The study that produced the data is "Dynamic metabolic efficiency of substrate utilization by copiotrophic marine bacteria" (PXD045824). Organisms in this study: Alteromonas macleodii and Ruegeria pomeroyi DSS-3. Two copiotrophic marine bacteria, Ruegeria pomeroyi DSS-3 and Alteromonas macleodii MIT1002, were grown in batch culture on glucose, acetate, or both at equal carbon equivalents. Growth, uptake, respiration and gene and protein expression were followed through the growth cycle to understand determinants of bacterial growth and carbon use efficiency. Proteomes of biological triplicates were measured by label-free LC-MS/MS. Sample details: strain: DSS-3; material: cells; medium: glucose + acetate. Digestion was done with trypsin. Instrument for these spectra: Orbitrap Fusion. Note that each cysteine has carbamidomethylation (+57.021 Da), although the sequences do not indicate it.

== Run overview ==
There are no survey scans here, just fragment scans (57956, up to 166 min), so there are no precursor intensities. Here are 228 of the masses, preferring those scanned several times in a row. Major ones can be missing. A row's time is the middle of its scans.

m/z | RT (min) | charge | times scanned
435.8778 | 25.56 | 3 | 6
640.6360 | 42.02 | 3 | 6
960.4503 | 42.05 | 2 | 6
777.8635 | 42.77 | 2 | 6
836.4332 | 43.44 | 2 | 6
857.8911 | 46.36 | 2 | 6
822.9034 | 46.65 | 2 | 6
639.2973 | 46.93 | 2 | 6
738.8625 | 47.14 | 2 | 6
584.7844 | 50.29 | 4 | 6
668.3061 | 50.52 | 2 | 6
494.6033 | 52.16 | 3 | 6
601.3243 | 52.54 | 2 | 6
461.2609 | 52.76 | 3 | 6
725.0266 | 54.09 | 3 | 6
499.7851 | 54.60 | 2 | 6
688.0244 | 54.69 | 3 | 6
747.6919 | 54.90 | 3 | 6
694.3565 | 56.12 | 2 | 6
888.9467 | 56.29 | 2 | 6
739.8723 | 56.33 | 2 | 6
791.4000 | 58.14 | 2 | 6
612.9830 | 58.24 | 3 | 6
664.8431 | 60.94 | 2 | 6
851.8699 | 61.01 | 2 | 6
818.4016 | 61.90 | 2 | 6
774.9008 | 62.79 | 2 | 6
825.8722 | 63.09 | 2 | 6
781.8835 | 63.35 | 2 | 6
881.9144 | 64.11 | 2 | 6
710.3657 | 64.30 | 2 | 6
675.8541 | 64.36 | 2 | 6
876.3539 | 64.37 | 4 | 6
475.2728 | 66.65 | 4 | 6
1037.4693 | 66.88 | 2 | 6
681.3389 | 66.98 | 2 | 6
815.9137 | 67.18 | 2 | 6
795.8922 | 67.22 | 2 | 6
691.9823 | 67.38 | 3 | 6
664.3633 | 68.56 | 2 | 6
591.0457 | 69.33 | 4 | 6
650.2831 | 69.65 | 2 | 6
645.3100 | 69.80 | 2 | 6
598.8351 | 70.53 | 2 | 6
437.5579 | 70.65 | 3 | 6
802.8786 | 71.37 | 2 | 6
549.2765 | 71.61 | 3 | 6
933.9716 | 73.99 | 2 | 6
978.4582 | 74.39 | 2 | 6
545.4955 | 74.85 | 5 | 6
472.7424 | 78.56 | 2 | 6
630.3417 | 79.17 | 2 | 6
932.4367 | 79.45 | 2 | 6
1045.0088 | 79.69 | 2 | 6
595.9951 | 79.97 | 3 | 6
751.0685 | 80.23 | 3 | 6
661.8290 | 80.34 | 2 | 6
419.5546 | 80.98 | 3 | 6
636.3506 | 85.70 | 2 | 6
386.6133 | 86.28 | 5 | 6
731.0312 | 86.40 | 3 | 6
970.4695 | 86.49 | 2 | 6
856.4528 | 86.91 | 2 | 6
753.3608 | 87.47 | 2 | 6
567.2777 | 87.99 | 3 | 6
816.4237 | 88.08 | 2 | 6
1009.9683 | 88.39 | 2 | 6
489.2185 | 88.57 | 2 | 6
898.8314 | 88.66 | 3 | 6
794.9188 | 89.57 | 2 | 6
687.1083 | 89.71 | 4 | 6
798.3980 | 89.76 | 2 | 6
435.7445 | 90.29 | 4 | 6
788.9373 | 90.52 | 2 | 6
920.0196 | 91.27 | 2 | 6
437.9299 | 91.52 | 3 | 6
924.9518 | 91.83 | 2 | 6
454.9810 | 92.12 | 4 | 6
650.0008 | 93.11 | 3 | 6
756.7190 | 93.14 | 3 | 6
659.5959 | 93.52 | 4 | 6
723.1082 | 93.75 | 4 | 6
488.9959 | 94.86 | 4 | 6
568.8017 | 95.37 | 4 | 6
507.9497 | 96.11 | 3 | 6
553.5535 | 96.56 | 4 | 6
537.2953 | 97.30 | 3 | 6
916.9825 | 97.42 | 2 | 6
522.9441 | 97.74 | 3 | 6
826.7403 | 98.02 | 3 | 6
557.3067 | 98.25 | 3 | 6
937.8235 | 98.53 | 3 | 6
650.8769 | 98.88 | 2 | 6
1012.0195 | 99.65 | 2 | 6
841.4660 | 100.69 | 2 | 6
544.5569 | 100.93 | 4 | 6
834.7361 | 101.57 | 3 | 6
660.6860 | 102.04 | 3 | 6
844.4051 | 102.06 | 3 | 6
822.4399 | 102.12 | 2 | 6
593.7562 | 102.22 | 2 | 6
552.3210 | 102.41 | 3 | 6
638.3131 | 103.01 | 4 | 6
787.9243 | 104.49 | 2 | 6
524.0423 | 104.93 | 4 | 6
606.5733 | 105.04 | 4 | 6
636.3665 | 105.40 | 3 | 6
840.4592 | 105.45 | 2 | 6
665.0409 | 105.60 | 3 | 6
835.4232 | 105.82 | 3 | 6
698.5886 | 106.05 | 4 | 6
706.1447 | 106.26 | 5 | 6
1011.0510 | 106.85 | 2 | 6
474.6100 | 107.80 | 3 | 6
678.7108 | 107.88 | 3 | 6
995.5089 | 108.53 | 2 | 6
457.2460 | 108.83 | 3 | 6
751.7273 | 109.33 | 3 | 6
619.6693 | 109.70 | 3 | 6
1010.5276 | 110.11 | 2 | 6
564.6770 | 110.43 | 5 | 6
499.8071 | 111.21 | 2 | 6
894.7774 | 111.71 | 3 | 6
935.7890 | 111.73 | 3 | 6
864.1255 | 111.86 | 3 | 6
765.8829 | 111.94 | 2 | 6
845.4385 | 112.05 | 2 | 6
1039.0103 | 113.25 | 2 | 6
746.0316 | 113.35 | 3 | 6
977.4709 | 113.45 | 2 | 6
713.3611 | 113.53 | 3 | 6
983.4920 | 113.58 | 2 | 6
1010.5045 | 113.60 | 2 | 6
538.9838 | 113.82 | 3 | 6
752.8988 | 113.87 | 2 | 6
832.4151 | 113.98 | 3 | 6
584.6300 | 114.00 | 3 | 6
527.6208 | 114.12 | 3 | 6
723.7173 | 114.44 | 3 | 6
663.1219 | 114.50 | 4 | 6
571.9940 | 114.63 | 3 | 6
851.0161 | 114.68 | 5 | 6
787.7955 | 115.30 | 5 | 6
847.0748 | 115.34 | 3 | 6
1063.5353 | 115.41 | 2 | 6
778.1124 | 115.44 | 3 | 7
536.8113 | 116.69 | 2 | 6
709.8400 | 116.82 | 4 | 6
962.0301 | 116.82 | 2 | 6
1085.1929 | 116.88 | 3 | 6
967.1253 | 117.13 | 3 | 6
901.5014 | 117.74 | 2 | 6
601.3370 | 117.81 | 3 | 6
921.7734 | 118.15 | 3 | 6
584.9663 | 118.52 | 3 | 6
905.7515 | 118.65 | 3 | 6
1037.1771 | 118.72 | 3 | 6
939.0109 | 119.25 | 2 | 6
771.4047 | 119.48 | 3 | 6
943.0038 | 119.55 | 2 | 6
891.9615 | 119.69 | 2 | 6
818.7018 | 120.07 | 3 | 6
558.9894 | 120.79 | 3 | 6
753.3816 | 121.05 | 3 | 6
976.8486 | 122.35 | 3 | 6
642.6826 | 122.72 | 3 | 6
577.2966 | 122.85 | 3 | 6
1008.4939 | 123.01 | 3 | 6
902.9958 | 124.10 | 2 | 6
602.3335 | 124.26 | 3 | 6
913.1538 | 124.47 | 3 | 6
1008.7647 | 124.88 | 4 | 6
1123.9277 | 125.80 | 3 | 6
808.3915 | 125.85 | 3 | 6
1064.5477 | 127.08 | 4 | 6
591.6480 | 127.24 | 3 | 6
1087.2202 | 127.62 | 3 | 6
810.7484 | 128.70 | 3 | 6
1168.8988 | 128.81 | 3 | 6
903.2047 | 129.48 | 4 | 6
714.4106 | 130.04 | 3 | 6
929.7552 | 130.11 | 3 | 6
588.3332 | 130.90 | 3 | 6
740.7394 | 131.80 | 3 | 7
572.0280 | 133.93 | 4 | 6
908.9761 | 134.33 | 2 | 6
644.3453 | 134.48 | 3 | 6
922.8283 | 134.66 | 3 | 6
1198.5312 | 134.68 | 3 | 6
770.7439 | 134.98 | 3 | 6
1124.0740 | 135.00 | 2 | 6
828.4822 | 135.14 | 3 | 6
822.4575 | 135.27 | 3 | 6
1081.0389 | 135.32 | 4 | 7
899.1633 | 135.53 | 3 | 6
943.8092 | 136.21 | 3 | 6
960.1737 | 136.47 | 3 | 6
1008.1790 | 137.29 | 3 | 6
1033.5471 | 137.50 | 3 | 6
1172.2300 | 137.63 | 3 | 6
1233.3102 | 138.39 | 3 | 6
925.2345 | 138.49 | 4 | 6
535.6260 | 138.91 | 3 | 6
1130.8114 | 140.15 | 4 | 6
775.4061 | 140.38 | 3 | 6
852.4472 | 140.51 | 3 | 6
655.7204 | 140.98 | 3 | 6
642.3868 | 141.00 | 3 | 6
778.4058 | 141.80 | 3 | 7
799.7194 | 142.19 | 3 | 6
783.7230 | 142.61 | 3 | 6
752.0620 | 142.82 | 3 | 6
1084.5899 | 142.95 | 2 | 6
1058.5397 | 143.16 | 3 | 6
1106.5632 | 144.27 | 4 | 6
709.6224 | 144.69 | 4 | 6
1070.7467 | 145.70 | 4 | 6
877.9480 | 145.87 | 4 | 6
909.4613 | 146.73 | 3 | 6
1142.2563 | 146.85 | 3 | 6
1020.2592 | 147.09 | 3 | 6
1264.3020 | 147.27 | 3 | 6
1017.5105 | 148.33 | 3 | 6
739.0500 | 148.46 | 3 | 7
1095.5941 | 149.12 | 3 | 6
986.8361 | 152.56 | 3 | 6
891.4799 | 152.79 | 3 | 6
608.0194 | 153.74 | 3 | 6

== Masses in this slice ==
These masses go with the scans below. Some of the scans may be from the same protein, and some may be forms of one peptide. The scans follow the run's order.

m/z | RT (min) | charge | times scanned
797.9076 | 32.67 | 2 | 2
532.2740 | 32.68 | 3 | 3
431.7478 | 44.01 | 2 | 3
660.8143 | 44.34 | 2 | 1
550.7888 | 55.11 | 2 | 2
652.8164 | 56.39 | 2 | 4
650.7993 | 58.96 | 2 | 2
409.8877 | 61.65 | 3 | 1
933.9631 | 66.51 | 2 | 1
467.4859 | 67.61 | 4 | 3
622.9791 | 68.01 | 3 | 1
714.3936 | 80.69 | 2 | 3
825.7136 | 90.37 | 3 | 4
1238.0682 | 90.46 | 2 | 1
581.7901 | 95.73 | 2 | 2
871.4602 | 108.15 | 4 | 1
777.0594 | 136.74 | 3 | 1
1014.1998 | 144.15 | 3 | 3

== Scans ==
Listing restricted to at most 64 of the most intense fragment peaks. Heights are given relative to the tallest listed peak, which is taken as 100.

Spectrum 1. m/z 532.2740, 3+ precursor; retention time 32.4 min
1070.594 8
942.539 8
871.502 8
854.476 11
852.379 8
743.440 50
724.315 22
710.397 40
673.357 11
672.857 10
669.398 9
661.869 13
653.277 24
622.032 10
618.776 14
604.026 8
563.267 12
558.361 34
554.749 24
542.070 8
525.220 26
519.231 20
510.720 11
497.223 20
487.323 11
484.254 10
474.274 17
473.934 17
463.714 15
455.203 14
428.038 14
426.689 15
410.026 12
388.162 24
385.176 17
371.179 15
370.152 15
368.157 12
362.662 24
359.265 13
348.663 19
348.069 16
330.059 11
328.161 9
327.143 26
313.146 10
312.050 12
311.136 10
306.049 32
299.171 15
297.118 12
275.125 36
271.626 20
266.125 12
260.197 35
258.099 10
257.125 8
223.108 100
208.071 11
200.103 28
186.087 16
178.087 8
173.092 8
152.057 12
Peptide: SYHHQAQGQAQVLK
Estimated probability: 99%
Assignments:
260.197,y2+
359.265,y3+
487.323,y4+
558.361,y5+
743.440,y7+
871.502,y8+
942.539,y9+
1070.594,y10+
672.857,y12++
388.162,b3+
525.220,b4+
653.277,b5+
327.143,b5++
724.315,b6+
362.662,b6++
852.379,b7+
426.689,b7++
455.203,b8++
519.231,b9++
554.749,b10++
618.776,b11++
669.398,y6-NH3+
854.476,y8-NH3+
370.152,b3-H2O+
510.720,b9-NH3++
223.108,a2+
497.223,a4+
186.087,internal-QG
200.103,internal-QA
257.125,internal-AQG
266.125,internal-HQ
275.125,internal-HH
299.171,internal-AQV
328.161,internal-QAQ
673.357,y12++ M+1

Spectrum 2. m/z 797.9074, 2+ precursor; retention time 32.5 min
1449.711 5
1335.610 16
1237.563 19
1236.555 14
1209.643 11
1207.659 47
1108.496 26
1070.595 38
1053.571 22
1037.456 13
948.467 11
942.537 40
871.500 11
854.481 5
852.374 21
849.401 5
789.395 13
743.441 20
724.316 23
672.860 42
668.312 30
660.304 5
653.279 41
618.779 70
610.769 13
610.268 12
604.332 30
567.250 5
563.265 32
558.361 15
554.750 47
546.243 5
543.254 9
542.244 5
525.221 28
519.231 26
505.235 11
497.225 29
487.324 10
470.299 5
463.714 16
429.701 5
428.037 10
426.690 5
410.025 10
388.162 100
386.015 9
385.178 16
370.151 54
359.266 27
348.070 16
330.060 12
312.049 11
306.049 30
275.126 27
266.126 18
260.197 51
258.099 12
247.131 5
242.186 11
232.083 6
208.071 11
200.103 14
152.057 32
The same neutral mass as scan 1, at another charge and at about the same time. The peaks in common include scan 1's y3+, y4+, y5+, y7+, y8+, y9+, y10+ and y12++.
Peptide: SYHHQAQGQAQVLK
Estimated probability: 99%
Assignments:
260.197,y2+
359.266,y3+
487.324,y4+
558.361,y5+
743.441,y7+
871.500,y8+
942.537,y9+
1070.595,y10+
1207.659,y11+
604.332,y11++
672.860,y12++
388.162,b3+
525.221,b4+
653.279,b5+
724.316,b6+
852.374,b7+
426.690,b7++
1037.456,b9+
519.231,b9++
1108.496,b10+
554.750,b10++
1236.555,b11+
618.779,b11++
1335.610,b12+
668.312,b12++
242.186,y2-H2O+
470.299,y4-NH3+
854.481,y8-NH3+
1053.571,y10-NH3+
370.151,b3-H2O+
610.268,b11-NH3++
497.225,a4+
789.395,p-NH3++
200.103,internal-QA
247.131,internal-HH-CO
266.126,internal-HQ
275.126,internal-HH
610.769,b11-NH3++ M+1
1237.563,b11+ M+1

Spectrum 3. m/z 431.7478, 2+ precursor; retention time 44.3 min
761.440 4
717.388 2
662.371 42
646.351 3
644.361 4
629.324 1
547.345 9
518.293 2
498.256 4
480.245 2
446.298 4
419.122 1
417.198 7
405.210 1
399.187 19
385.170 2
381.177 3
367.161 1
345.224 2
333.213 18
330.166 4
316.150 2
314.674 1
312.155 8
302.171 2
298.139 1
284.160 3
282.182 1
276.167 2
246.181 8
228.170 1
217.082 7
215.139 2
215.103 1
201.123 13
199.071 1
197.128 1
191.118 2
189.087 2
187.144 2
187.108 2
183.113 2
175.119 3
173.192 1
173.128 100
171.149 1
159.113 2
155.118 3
Peptide: TVDTISVK
Estimated probability: 99%
Assignments:
246.181,y2+
333.213,y3+
446.298,y4+
547.345,y5+
662.371,y6+
761.440,y7+
201.123,b2+
316.150,b3+
417.198,b4+
228.170,y2-H2O+
215.139,y4-NH3++
644.361,y6-H2O+
183.113,b2-H2O+
298.139,b3-H2O+
399.187,b4-H2O+
173.128,a2+
159.113,internal-SV-CO
187.108,internal-SV
189.087,internal-DT-CO
199.071,internal-DT-H2O
215.103,internal-VD
217.082,internal-DT
284.160,internal-TIS-H2O
302.171,internal-TIS
312.155,internal-DTI-H2O
330.166,internal-DTI

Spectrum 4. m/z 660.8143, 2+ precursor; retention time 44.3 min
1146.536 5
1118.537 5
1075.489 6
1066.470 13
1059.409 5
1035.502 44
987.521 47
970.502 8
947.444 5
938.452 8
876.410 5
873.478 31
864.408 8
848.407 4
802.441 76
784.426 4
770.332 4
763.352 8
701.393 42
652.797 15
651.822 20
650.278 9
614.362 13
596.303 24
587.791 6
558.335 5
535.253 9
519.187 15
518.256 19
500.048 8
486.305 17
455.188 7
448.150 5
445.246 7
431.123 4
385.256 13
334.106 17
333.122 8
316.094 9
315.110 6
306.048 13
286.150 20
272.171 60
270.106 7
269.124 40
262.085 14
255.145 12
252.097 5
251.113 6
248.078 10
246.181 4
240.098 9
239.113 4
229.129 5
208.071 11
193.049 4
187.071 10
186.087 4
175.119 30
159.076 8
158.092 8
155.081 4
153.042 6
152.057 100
Peptide: DAM(+15.99)NATSQTLPR
Estimated probability: 99%
Assignments:
175.119,y1+
272.171,y2+
385.256,y3+
486.305,y4+
614.362,y5+
701.393,y6+
802.441,y7+
873.478,y8+
987.521,y9+
187.071,b2+
334.106,b3+
448.150,b4+
519.187,b5+
158.092,y1-NH3+
255.145,y2-NH3+
784.426,y7-H2O+
970.502,y9-NH3+
270.106,b3-CH4SO+
316.094,b3-H2O+
431.123,b4-NH3+
455.188,b5-CH4SO+
159.076,a2+
186.087,internal-NA
262.085,internal-M(+15.99)N
333.122,internal-AM(+15.99)N
Probable second peptide in the scan: QQSDTLDCEVK (2+), giving y2+ 246.181, y4+ 535.253, y5+ 650.278, y7+ 864.408, y9+ 1066.470

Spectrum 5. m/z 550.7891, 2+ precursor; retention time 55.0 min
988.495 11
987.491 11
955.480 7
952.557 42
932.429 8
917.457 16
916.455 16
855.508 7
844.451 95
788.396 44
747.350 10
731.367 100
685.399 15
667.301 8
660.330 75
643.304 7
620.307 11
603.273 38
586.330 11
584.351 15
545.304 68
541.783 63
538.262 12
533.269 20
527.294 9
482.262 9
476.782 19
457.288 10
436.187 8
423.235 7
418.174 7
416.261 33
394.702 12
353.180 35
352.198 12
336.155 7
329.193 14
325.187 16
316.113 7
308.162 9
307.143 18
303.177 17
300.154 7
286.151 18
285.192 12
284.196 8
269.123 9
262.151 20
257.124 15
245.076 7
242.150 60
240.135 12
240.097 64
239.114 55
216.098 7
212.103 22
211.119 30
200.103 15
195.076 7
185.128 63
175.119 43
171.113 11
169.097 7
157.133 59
Peptide: QQLADELQR
Estimated probability: 90%
Assignments:
175.119,y1+
303.177,y2+
416.261,y3+
545.304,y4+
660.330,y5+
731.367,y6+
844.451,y7+
257.124,b2+
286.151,y2-NH3+
527.294,y4-H2O+
643.304,y5-NH3+
955.480,y8-NH3+
239.114,b2-H2O+
240.097,b2-NH3+
352.198,b3-H2O+
353.180,b3-NH3+
423.235,b4-H2O+
538.262,b5-H2O+
667.301,b6-H2O+
541.783,p-H2O++
245.076,internal-DE
300.154,internal-LAD
316.113,internal-ADE
Probable second peptide in the scan: IAGAPAALECK (2+), giving b2+ 185.128, b3+ 242.150, y2+ 307.143, y3+ 436.187, y5+ 620.307, y7+ 788.396, y9+ 916.455, y10+ 987.491

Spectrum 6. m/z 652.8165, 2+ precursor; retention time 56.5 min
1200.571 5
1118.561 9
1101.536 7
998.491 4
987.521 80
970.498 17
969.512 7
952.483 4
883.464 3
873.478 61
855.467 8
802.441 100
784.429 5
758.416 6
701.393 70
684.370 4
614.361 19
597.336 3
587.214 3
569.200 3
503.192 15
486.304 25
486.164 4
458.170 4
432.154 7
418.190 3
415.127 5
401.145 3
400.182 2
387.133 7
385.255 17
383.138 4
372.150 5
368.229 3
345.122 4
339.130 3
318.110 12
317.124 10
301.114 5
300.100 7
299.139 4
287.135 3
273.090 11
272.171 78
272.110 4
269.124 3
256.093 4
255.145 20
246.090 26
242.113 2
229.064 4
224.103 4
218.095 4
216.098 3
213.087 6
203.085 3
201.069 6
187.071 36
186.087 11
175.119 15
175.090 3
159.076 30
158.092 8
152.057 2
Compared with scan 4, the neutral mass is about 16.00 Da lighter. The peaks in common include scan 4's y2+, y3+, y4+, y5+, y6+, y7+, y8+ and y9+. Shifted by that mass: scan 4's b3+ to 318.110, b4+ to 432.154, b5+ to 503.192.
Peptide: DAMNATSQTLPR
Estimated probability: 99%
Assignments:
175.119,y1+
272.171,y2+
385.255,y3+
486.304,y4+
614.361,y5+
701.393,y6+
802.441,y7+
873.478,y8+
987.521,y9+
1118.561,y10+
187.071,b2+
318.110,b3+
432.154,b4+
503.192,b5+
158.092,y1-NH3+
255.145,y2-NH3+
368.229,y3-NH3+
597.336,y5-NH3+
684.370,y6-NH3+
784.429,y7-H2O+
855.467,y8-H2O+
969.512,y9-H2O+
970.498,y9-NH3+
1101.536,y10-NH3+
300.100,b3-H2O+
415.127,b4-NH3+
486.164,b5-NH3+
587.214,b6-NH3+
159.076,a2+
175.090,internal-AM-CO
186.087,internal-NA
203.085,internal-AM
216.098,internal-SQ
218.095,internal-MN-CO
246.090,internal-MN
269.124,internal-NAT-H2O
287.135,internal-NAT
418.190,internal-TSQT

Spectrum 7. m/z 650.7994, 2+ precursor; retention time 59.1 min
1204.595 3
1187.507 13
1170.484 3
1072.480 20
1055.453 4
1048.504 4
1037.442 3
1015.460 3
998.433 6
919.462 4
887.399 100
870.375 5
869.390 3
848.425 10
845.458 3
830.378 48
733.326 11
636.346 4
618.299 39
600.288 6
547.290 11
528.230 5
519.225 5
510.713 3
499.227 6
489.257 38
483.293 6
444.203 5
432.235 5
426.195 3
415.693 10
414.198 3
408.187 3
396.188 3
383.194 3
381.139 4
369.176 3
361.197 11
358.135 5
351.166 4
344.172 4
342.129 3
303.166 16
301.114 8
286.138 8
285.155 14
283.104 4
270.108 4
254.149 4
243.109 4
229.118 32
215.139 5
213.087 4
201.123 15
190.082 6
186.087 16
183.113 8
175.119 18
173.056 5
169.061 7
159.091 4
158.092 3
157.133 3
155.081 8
Peptide: LDGQGPDEGAWR
Estimated probability: 99%
Assignments:
175.119,y1+
361.197,y2+
432.235,y3+
489.257,y4+
618.299,y5+
733.326,y6+
830.378,y7+
415.693,y7++
887.399,y8+
444.203,y8++
1015.460,y9+
1072.480,y10+
1187.507,y11+
229.118,b2+
286.138,b3+
414.198,b4+
158.092,y1-NH3+
344.172,y2-NH3+
600.288,y5-H2O+
869.390,y8-H2O+
870.375,y8-NH3+
998.433,y9-NH3+
499.227,y9-H2O++
1055.453,y10-NH3+
528.230,y10-NH3++
1170.484,y11-NH3+
396.188,b4-H2O+
201.123,a2+
155.081,internal-GP
173.056,internal-DG
186.087,internal-GQ
213.087,internal-PD
243.109,internal-GQG
270.108,internal-GPD
301.114,internal-DGQ
342.129,internal-PDE
358.135,internal-DGQG
159.091,W immonium

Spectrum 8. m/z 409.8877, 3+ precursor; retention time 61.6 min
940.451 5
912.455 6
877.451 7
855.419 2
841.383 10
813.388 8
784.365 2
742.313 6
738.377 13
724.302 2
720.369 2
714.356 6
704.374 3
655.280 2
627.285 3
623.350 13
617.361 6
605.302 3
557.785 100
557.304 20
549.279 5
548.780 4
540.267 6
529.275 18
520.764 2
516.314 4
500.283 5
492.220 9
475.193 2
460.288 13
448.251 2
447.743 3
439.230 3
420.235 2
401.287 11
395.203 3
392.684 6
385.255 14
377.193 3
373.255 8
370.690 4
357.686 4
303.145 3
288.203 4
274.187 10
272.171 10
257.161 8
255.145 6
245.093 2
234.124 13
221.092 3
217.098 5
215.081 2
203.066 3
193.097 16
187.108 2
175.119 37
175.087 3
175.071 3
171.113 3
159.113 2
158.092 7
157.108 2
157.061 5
Peptide: LGYRDYSVVR
Estimated probability: 99%
Assignments:
175.119,y1+
274.187,y2+
373.255,y3+
460.288,y4+
623.350,y5+
738.377,y6+
447.743,y7++
529.275,y8++
557.785,y9++
171.113,b2+
605.302,b5+
157.108,y1-H2O+
158.092,y1-NH3+
257.161,y2-NH3+
720.369,y6-H2O+
877.451,y7-NH3+
439.230,y7-NH3++
520.764,y8-NH3++
548.780,y9-H2O++
159.113,internal-SV-CO
187.108,internal-SV
193.097,internal-GY-CO
221.092,internal-GY
377.193,internal-GYR
492.220,internal-GYRD
549.279,y9-H2O++ M+1
Probable second peptide in the scan: NFGDLPR (2+), giving y2+ 272.171, y3+ 385.255, y4+ 500.283, y5+ 557.304, y6+ 704.374

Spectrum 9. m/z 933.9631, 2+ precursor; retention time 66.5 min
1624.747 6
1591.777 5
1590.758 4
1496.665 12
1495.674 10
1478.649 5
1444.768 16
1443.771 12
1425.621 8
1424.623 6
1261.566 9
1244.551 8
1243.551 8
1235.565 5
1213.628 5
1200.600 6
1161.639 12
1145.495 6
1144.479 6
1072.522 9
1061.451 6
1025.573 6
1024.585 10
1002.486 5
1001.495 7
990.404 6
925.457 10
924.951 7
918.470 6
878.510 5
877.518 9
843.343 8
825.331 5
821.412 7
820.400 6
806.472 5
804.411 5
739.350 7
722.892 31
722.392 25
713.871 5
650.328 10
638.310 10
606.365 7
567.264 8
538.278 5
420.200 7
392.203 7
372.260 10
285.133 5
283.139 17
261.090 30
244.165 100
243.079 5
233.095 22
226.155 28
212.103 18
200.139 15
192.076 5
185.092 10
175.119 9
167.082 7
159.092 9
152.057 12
Peptide: EMYPNAHFATVYAKPK
Estimated probability: 99%
Assignments:
244.165,y2+
372.260,y3+
606.365,y5+
806.472,y7+
877.518,y8+
1024.585,y9+
1161.639,y10+
1443.771,y13+
722.392,y13++
261.090,b2+
843.343,b7+
990.404,b8+
1061.451,b9+
1261.566,b11+
1424.623,b12+
1495.674,b13+
226.155,y2-H2O+
713.871,y13-NH3++
243.079,b2-H2O+
825.331,b7-H2O+
1144.479,b10-H2O+
1243.551,b11-H2O+
1244.551,b11-NH3+
1478.649,b13-NH3+
233.095,a2+
924.951,p-H2O++
925.457,p-NH3++
200.139,internal-AK
212.103,internal-PN
283.139,internal-PNA
285.133,internal-HF
420.200,internal-PNAH
567.264,internal-PNAHF
722.892,y13++ M+1
1425.621,b12+ M+1
1444.768,y13+ M+1
1496.665,b13+ M+1

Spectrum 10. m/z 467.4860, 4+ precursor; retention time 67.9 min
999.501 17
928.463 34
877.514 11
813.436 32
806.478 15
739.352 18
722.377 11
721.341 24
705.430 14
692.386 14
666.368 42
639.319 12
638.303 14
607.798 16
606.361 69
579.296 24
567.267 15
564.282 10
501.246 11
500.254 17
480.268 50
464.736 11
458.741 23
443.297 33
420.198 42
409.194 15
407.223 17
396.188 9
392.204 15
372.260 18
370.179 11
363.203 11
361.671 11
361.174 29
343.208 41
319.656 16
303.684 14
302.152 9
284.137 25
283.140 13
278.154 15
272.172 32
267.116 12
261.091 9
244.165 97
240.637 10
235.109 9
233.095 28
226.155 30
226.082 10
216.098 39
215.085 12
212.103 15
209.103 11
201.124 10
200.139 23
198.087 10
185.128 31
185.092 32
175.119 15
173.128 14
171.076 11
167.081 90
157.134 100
The same neutral mass as scan 9, in a different charge state. Recurring here: that scan's b2+, y2+, y3+, y5+, y7+ and y8+.
Peptide: EMYPNAHFATVYAKPK
Estimated probability: 99%
Assignments:
244.165,y2+
372.260,y3+
443.297,y4+
606.361,y5+
303.684,y5++
705.430,y6+
806.478,y7+
877.514,y8+
261.091,b2+
226.155,y2-H2O+
233.095,a2+
283.140,internal-PNA
363.203,internal-YAK
420.198,internal-PNAH
567.267,internal-PNAHF
638.303,internal-PNAHFA
Probable second peptide in the scan: ALSGAADFSVHAPR (3+), giving y1+ 175.119, b2+ 185.128, y2+ 272.172, y3+ 343.208, y4+ 480.268, y6+ 666.368, y7+ 813.436, y8+ 928.463, y9+ 999.501

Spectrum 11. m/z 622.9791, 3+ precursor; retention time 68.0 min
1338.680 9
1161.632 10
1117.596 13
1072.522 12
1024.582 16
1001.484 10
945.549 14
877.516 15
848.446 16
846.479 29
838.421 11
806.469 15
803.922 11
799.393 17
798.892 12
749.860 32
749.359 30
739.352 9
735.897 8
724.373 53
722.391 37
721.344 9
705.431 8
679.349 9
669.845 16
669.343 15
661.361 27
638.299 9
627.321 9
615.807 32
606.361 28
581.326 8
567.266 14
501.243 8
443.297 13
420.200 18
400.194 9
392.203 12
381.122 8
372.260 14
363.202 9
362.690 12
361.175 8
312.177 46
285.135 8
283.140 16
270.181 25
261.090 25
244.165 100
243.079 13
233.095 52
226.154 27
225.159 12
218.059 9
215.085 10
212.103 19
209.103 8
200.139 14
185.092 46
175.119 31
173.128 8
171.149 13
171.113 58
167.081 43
The same neutral mass as scan 10, in a different charge state and at about the same time. Recurring here: scan 10's b2+, y2+, y3+, y4+, y5+, y6+, y7+ and y8+.
Peptide: EMYPNAHFATVYAKPK
Estimated probability: 99%
Assignments:
244.165,y2+
372.260,y3+
443.297,y4+
606.361,y5+
705.431,y6+
806.469,y7+
877.516,y8+
1024.582,y9+
1161.632,y10+
581.326,y10++
722.391,y13++
803.922,y14++
261.090,b2+
226.154,y2-H2O+
243.079,b2-H2O+
233.095,a2+
283.140,internal-PNA
363.202,internal-YAK
420.200,internal-PNAH
567.266,internal-PNAHF
Probable second peptide in the scan: VAVVCGYGDVGKGSAASLR (3+), giving b2+ 171.113, y1+ 175.119, b3+ 270.181, y7+ 661.361, y9+ 846.479, y10+ 945.549, y12+ 1117.596

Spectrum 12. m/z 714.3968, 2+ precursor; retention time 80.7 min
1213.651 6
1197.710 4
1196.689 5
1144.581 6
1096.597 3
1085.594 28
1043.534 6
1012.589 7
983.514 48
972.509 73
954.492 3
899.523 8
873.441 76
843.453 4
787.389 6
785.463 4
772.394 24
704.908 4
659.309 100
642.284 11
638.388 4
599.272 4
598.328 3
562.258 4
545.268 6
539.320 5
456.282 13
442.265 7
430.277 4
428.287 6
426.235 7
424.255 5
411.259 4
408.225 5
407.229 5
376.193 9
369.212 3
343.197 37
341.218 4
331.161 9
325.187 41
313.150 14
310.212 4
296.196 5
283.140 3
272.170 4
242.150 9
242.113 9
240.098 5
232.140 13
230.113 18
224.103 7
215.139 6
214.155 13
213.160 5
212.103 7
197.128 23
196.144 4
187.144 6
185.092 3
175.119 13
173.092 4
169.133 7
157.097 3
Peptide: LTQIVTLPGESNR
Estimated probability: 99%
Assignments:
175.119,y1+
376.193,y3+
562.258,y5+
659.309,y6+
772.394,y7+
873.441,y8+
972.509,y9+
1085.594,y10+
1213.651,y11+
215.139,b2+
343.197,b3+
456.282,b4+
642.284,y6-NH3+
954.492,y9-H2O+
598.328,y11-H2O++
197.128,b2-H2O+
325.187,b3-H2O+
638.388,b6-H2O+
187.144,a2+
428.287,a4+
212.103,internal-TQ-H2O
213.160,internal-IV
214.155,internal-QI-CO
230.113,internal-TQ
242.150,internal-QI
341.218,internal-QIV
369.212,internal-TLPG
411.259,internal-VTLP
442.265,internal-TQIV
Probable second peptide in the scan: GTTALPVLETPDGR (2+), giving y2+ 232.140, b4+ 331.161, y5+ 545.268, y7+ 787.389, y9+ 983.514, y10+ 1096.597

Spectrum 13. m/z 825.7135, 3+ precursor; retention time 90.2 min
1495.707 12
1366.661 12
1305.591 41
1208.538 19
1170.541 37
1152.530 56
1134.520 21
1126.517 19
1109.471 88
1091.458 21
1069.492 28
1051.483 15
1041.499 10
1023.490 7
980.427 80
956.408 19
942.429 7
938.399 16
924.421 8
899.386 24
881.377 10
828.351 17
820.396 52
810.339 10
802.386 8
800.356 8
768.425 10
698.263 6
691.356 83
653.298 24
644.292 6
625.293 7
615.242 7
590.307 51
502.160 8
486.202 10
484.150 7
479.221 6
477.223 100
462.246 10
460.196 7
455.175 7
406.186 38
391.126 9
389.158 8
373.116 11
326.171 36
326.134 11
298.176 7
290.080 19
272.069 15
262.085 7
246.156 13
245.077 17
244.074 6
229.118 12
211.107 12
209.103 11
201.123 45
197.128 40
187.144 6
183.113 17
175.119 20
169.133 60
Peptide: EVDEFAHAGLTPVECETIACAR
Estimated probability: 99%
Assignments:
175.119,y1+
246.156,y2+
406.186,y3+
477.223,y4+
590.307,y5+
691.356,y6+
820.396,y7+
980.427,y8+
1109.471,y9+
1208.538,y10+
1305.591,y11+
653.298,y11++
229.118,b2+
828.351,b7+
899.386,b8+
956.408,b9+
1069.492,b10+
1170.541,b11+
1366.661,b13+
1495.707,b14+
389.158,y3-NH3+
460.196,y4-NH3+
802.386,y7-H2O+
1091.458,y9-H2O+
644.292,y11-H2O++
211.107,b2-H2O+
326.134,b3-H2O+
455.175,b4-H2O+
810.339,b7-H2O+
881.377,b8-H2O+
938.399,b9-H2O+
1051.483,b10-H2O+
1152.530,b11-H2O+
625.293,b12-H2O++
201.123,a2+
800.356,a7+
1041.499,a10+
169.133,internal-PV-CO
197.128,internal-PV
209.103,internal-AH
245.077,internal-DE
262.085,internal-EC-CO
272.069,internal-EC-H2O
290.080,internal-EC
298.176,internal-TPV
326.171,internal-PVE
373.116,internal-CET-H2O
391.126,internal-CET
486.202,internal-PVEC
615.242,internal-PVECE

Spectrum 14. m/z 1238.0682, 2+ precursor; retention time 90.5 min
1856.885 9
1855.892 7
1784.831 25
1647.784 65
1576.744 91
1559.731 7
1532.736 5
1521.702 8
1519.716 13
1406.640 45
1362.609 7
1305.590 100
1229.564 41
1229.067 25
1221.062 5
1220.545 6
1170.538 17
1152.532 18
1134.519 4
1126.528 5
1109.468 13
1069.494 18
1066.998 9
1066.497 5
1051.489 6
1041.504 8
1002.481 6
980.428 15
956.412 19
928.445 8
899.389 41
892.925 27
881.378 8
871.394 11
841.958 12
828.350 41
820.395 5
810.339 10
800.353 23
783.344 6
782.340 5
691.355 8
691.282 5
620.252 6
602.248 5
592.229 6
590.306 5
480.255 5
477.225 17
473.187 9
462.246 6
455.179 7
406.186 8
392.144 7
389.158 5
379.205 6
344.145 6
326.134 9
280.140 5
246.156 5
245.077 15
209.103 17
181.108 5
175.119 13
Same neutral mass as scan 13, in a different charge state and at about the same time. Shared peaks include scan 13's y3+, y4+, y5+, y6+, y7+, y8+, y9+ and y11+.
Peptide: EVDEFAHAGLTPVECETIACAR
Estimated probability: 99%
Assignments:
175.119,y1+
246.156,y2+
406.186,y3+
477.225,y4+
590.306,y5+
691.355,y6+
820.395,y7+
980.428,y8+
1109.468,y9+
1305.590,y11+
1406.640,y12+
1519.716,y13+
1576.744,y14+
1647.784,y15+
1784.831,y16+
892.925,y16++
1855.892,y17+
928.445,y17++
1066.497,y19++
344.145,b3+
473.187,b4+
620.252,b5+
828.350,b7+
899.389,b8+
956.412,b9+
1069.494,b10+
1170.538,b11+
389.158,y3-NH3+
1559.731,y14-NH3+
326.134,b3-H2O+
455.179,b4-H2O+
602.248,b5-H2O+
810.339,b7-H2O+
881.378,b8-H2O+
1051.489,b10-H2O+
1152.532,b11-H2O+
800.353,a7+
871.394,a8+
1041.504,a10+
1229.067,p-H2O++
1229.564,p-NH3++
181.108,internal-AH-CO
209.103,internal-AH
245.077,internal-DE
280.140,internal-AHA
379.205,internal-HAGL
392.144,internal-DEF
1066.998,y19++ M+1
1856.885,y17+ M+1

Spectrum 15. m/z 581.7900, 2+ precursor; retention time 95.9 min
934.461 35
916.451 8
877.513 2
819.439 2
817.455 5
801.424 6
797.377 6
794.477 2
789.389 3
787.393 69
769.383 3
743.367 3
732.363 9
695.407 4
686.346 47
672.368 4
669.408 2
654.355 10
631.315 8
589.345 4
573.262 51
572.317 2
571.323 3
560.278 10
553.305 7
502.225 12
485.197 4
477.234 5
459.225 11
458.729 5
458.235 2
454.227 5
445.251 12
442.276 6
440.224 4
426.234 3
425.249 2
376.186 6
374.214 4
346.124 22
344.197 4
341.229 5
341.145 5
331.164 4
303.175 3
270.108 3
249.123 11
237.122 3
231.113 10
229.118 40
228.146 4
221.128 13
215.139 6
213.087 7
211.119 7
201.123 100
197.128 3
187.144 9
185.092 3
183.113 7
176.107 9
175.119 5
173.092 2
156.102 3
Peptide: DLFTLARPDD
Estimated probability: 99%
Assignments:
346.124,y3+
502.225,y4+
573.262,y5+
686.346,y6+
787.393,y7+
934.461,y8+
229.118,b2+
376.186,b3+
477.234,b4+
817.455,b7+
485.197,y4-NH3+
769.383,y7-H2O+
916.451,y8-H2O+
458.729,y8-H2O++
459.225,b4-H2O+
201.123,a2+
185.092,internal-PD-CO
187.144,internal-TL-CO
197.128,internal-TL-H2O
213.087,internal-PD
215.139,internal-TL
221.128,internal-FT-CO
228.146,internal-AR
231.113,internal-FT-H2O
249.123,internal-FT
341.229,internal-LAR
440.224,internal-ARPD
442.276,internal-TLAR
Probable second peptide in the scan: KLPDGALVTLTADAAAGR (3+), giving y1+ 175.119, y3+ 303.175, y4+ 374.214, y5+ 445.251, y6+ 560.278, y7+ 631.315, b7+ 695.407, y8+ 732.363, b8+ 794.477

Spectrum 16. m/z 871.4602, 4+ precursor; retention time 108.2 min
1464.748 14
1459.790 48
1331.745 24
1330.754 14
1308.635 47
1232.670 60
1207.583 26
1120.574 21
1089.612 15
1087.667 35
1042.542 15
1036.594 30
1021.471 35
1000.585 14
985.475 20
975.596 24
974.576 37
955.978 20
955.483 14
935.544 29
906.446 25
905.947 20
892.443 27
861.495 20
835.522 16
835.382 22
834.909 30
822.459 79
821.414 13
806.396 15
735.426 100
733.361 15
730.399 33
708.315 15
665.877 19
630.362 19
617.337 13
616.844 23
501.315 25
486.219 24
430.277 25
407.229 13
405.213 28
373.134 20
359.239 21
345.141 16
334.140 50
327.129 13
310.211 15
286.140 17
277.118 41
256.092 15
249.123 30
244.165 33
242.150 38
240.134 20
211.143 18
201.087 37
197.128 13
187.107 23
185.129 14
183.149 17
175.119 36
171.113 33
Peptide: none found
Seems to contain ions of: AVALGAQHILLGDAEIVAAGGQENM(+15.99)TLSPHAAALR (4+), giving b2+ 171.113, y1+ 175.119, b3+ 242.150, y3+ 359.239, y4+ 430.277, y5+ 501.315, y7+ 735.426, y8+ 822.459, b9+ 861.495, y9+ 935.544, b10+ 974.576, y10+ 1036.594, b11+ 1087.667, b14+ 1330.754, b15+ 1459.790

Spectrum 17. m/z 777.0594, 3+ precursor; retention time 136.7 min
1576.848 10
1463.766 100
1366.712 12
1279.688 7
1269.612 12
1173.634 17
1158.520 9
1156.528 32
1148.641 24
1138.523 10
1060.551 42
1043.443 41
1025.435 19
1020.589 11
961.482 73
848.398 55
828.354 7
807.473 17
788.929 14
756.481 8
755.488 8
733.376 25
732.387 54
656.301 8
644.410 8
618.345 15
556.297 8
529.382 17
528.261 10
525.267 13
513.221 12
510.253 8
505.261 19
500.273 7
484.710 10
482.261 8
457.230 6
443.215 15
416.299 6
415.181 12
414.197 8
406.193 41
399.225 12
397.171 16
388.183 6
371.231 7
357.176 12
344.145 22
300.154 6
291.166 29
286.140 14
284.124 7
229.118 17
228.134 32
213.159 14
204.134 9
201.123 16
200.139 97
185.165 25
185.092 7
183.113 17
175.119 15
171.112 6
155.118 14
Peptide: APDAGLMGDGTGILVIDDLVDSGK
Estimated probability: 99%
Assignments:
204.134,y2+
291.166,y3+
406.193,y4+
505.261,y5+
618.345,y6+
733.376,y7+
848.398,y8+
961.482,y9+
1060.551,y10+
1173.634,y11+
284.124,b3+
525.267,b6+
656.301,b7+
828.354,b9+
1043.443,b12+
1156.528,b13+
1269.612,b14+
388.183,y4-H2O+
1025.435,b12-H2O+
1138.523,b13-H2O+
1463.766,b16-H2O+
171.112,internal-GL
185.165,internal-LV-CO
201.123,internal-ID-CO
213.159,internal-LV
229.118,internal-ID
344.145,internal-IDD
443.215,internal-VIDD
457.230,internal-IDDL
Probable second peptide in the scan: NIEGLDILPSMGANVYDILKR (3+), giving y1+ 175.119, b2+ 228.134, b3+ 357.176, b4+ 414.197, y3+ 416.299, y4+ 529.382, y5+ 644.410, y6+ 807.473, y10+ 1148.641, y11+ 1279.688, y12+ 1366.712, y14+ 1576.848

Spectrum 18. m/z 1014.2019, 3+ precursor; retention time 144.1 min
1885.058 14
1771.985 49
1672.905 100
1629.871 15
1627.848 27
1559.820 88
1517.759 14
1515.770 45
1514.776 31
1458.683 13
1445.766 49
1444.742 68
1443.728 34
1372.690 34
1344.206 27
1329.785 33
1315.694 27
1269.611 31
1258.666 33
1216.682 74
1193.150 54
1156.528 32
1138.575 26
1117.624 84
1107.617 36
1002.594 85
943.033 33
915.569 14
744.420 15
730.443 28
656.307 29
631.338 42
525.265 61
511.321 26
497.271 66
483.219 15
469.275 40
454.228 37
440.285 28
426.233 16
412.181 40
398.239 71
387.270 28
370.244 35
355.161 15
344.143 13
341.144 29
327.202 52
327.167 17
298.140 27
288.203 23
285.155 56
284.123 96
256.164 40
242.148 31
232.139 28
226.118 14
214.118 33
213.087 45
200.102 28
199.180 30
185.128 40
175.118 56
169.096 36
Relative to scan 17, this peptide measures about 711.43 Da heavier. Shared peaks include that scan's b3+, b6+, b7+, b13+ and b14+. Shifted by that mass: scan 17's y2+ to 915.569 (y8+ here), y3+ to 1002.594 (y9+ here), y4+ to 1117.624 (y10+ here), y5+ to 1216.682 (y11+ here), y6+ to 1329.785 (y12+ here).
Peptide: APDAGLMGDGTGILVIDDLVDSGKTLELVR
Estimated probability: 99%
Assignments:
175.118,y1+
387.270,y3+
730.443,y6+
915.569,y8+
1002.594,y9+
1117.624,y10+
1216.682,y11+
1329.785,y12+
1559.820,y14+
1672.905,y15+
1771.985,y16+
1885.058,y17+
943.033,y17++
1193.150,y23++
1258.666,y24++
169.096,b2+
284.123,b3+
355.161,b4+
412.181,b5+
525.265,b6+
656.307,b7+
1156.528,b13+
1269.611,b14+
370.244,y3-NH3+
327.167,a4+
497.271,a6+
213.087,internal-PD
242.148,internal-AGL
341.144,internal-PDAG
344.143,internal-IDD
454.228,internal-PDAGL

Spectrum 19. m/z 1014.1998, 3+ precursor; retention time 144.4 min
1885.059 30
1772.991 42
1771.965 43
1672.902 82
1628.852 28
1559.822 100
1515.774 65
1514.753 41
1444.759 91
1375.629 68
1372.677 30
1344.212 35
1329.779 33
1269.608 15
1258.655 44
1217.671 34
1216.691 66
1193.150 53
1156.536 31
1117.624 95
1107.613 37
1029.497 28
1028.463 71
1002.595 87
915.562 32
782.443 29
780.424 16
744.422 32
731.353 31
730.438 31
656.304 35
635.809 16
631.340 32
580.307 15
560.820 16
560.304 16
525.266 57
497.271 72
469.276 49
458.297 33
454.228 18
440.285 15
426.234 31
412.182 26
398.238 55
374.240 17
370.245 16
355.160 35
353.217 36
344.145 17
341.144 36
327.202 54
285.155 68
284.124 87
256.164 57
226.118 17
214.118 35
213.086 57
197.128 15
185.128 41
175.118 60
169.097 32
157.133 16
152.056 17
Same precursor as scan 18 and at about the same time. Recurring here: scan 18's y11+, y12+, y14+, y15+, y16+, y17+, y23++ and y24++.
Peptide: APDAGLMGDGTGILVIDDLVDSGKTLELVR
Estimated probability: 99%
Assignments:
175.118,y1+
730.438,y6+
915.562,y8+
1002.595,y9+
1117.624,y10+
1216.691,y11+
1329.779,y12+
1559.822,y14+
780.424,y14++
1672.902,y15+
1771.965,y16+
1885.059,y17+
1193.150,y23++
1258.655,y24++
169.097,b2+
284.124,b3+
355.160,b4+
412.182,b5+
525.266,b6+
656.304,b7+
1156.536,b13+
1269.608,b14+
370.245,y3-NH3+
497.271,a6+
213.086,internal-PD
341.144,internal-PDAG
344.145,internal-IDD
454.228,internal-PDAGL

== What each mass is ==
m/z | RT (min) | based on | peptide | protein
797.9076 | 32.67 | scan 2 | SYHHQAQGQAQVLK | gpt
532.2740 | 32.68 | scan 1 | SYHHQAQGQAQVLK | gpt
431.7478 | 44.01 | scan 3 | TVDTISVK | gpt
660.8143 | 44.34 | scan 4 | DAM(+15.99)NATSQTLPR | Flavin reductase like domain-containing protein (Q5LNZ6)
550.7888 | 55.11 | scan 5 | QQLADELQR | tyrB
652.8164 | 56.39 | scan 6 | DAMNATSQTLPR | Flavin reductase like domain-containing protein (Q5LNZ6)
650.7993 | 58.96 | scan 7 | LDGQGPDEGAWR | gpt
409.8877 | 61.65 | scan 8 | LGYRDYSVVR | Flavin reductase like domain-containing protein (Q5LNZ6)
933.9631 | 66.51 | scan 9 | EMYPNAHFATVYAKPK | gpt
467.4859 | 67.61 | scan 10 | EMYPNAHFATVYAKPK | gpt
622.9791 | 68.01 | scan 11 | EMYPNAHFATVYAKPK | gpt
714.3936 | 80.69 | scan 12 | LTQIVTLPGESNR | Flavin reductase like domain-containing protein (Q5LNZ6)
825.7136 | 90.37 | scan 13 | EVDEFAHAGLTPVECETIACAR | Flavin reductase like domain-containing protein (Q5LNZ6)
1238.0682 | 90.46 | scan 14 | EVDEFAHAGLTPVECETIACAR | Flavin reductase like domain-containing protein (Q5LNZ6)
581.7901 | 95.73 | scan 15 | DLFTLARPDD | Flavin reductase like domain-containing protein (Q5LNZ6)
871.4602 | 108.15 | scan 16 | unknown | -
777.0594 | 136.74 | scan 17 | APDAGLMGDGTGILVIDDLVDSGK | gpt
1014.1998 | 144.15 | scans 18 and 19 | APDAGLMGDGTGILVIDDLVDSGKTLELVR | gpt

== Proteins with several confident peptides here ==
- Scans 1, 2, 3, 7, 9, 10, 11, 17, 18 and 19: 6 peptides of Xanthine-guanine phosphoribosyltransferase (gpt, Q5LRI5). These scans cover residues 33-44 and 68-135 of its 171 residues.
- Scans 4, 6, 8, 12, 13, 14 and 15: 5 peptides of Flavin reductase like domain-containing protein (SPO3056, Q5LNZ6). These scans cover residues 93-126, 138-150 and 182-201 of its 201 residues.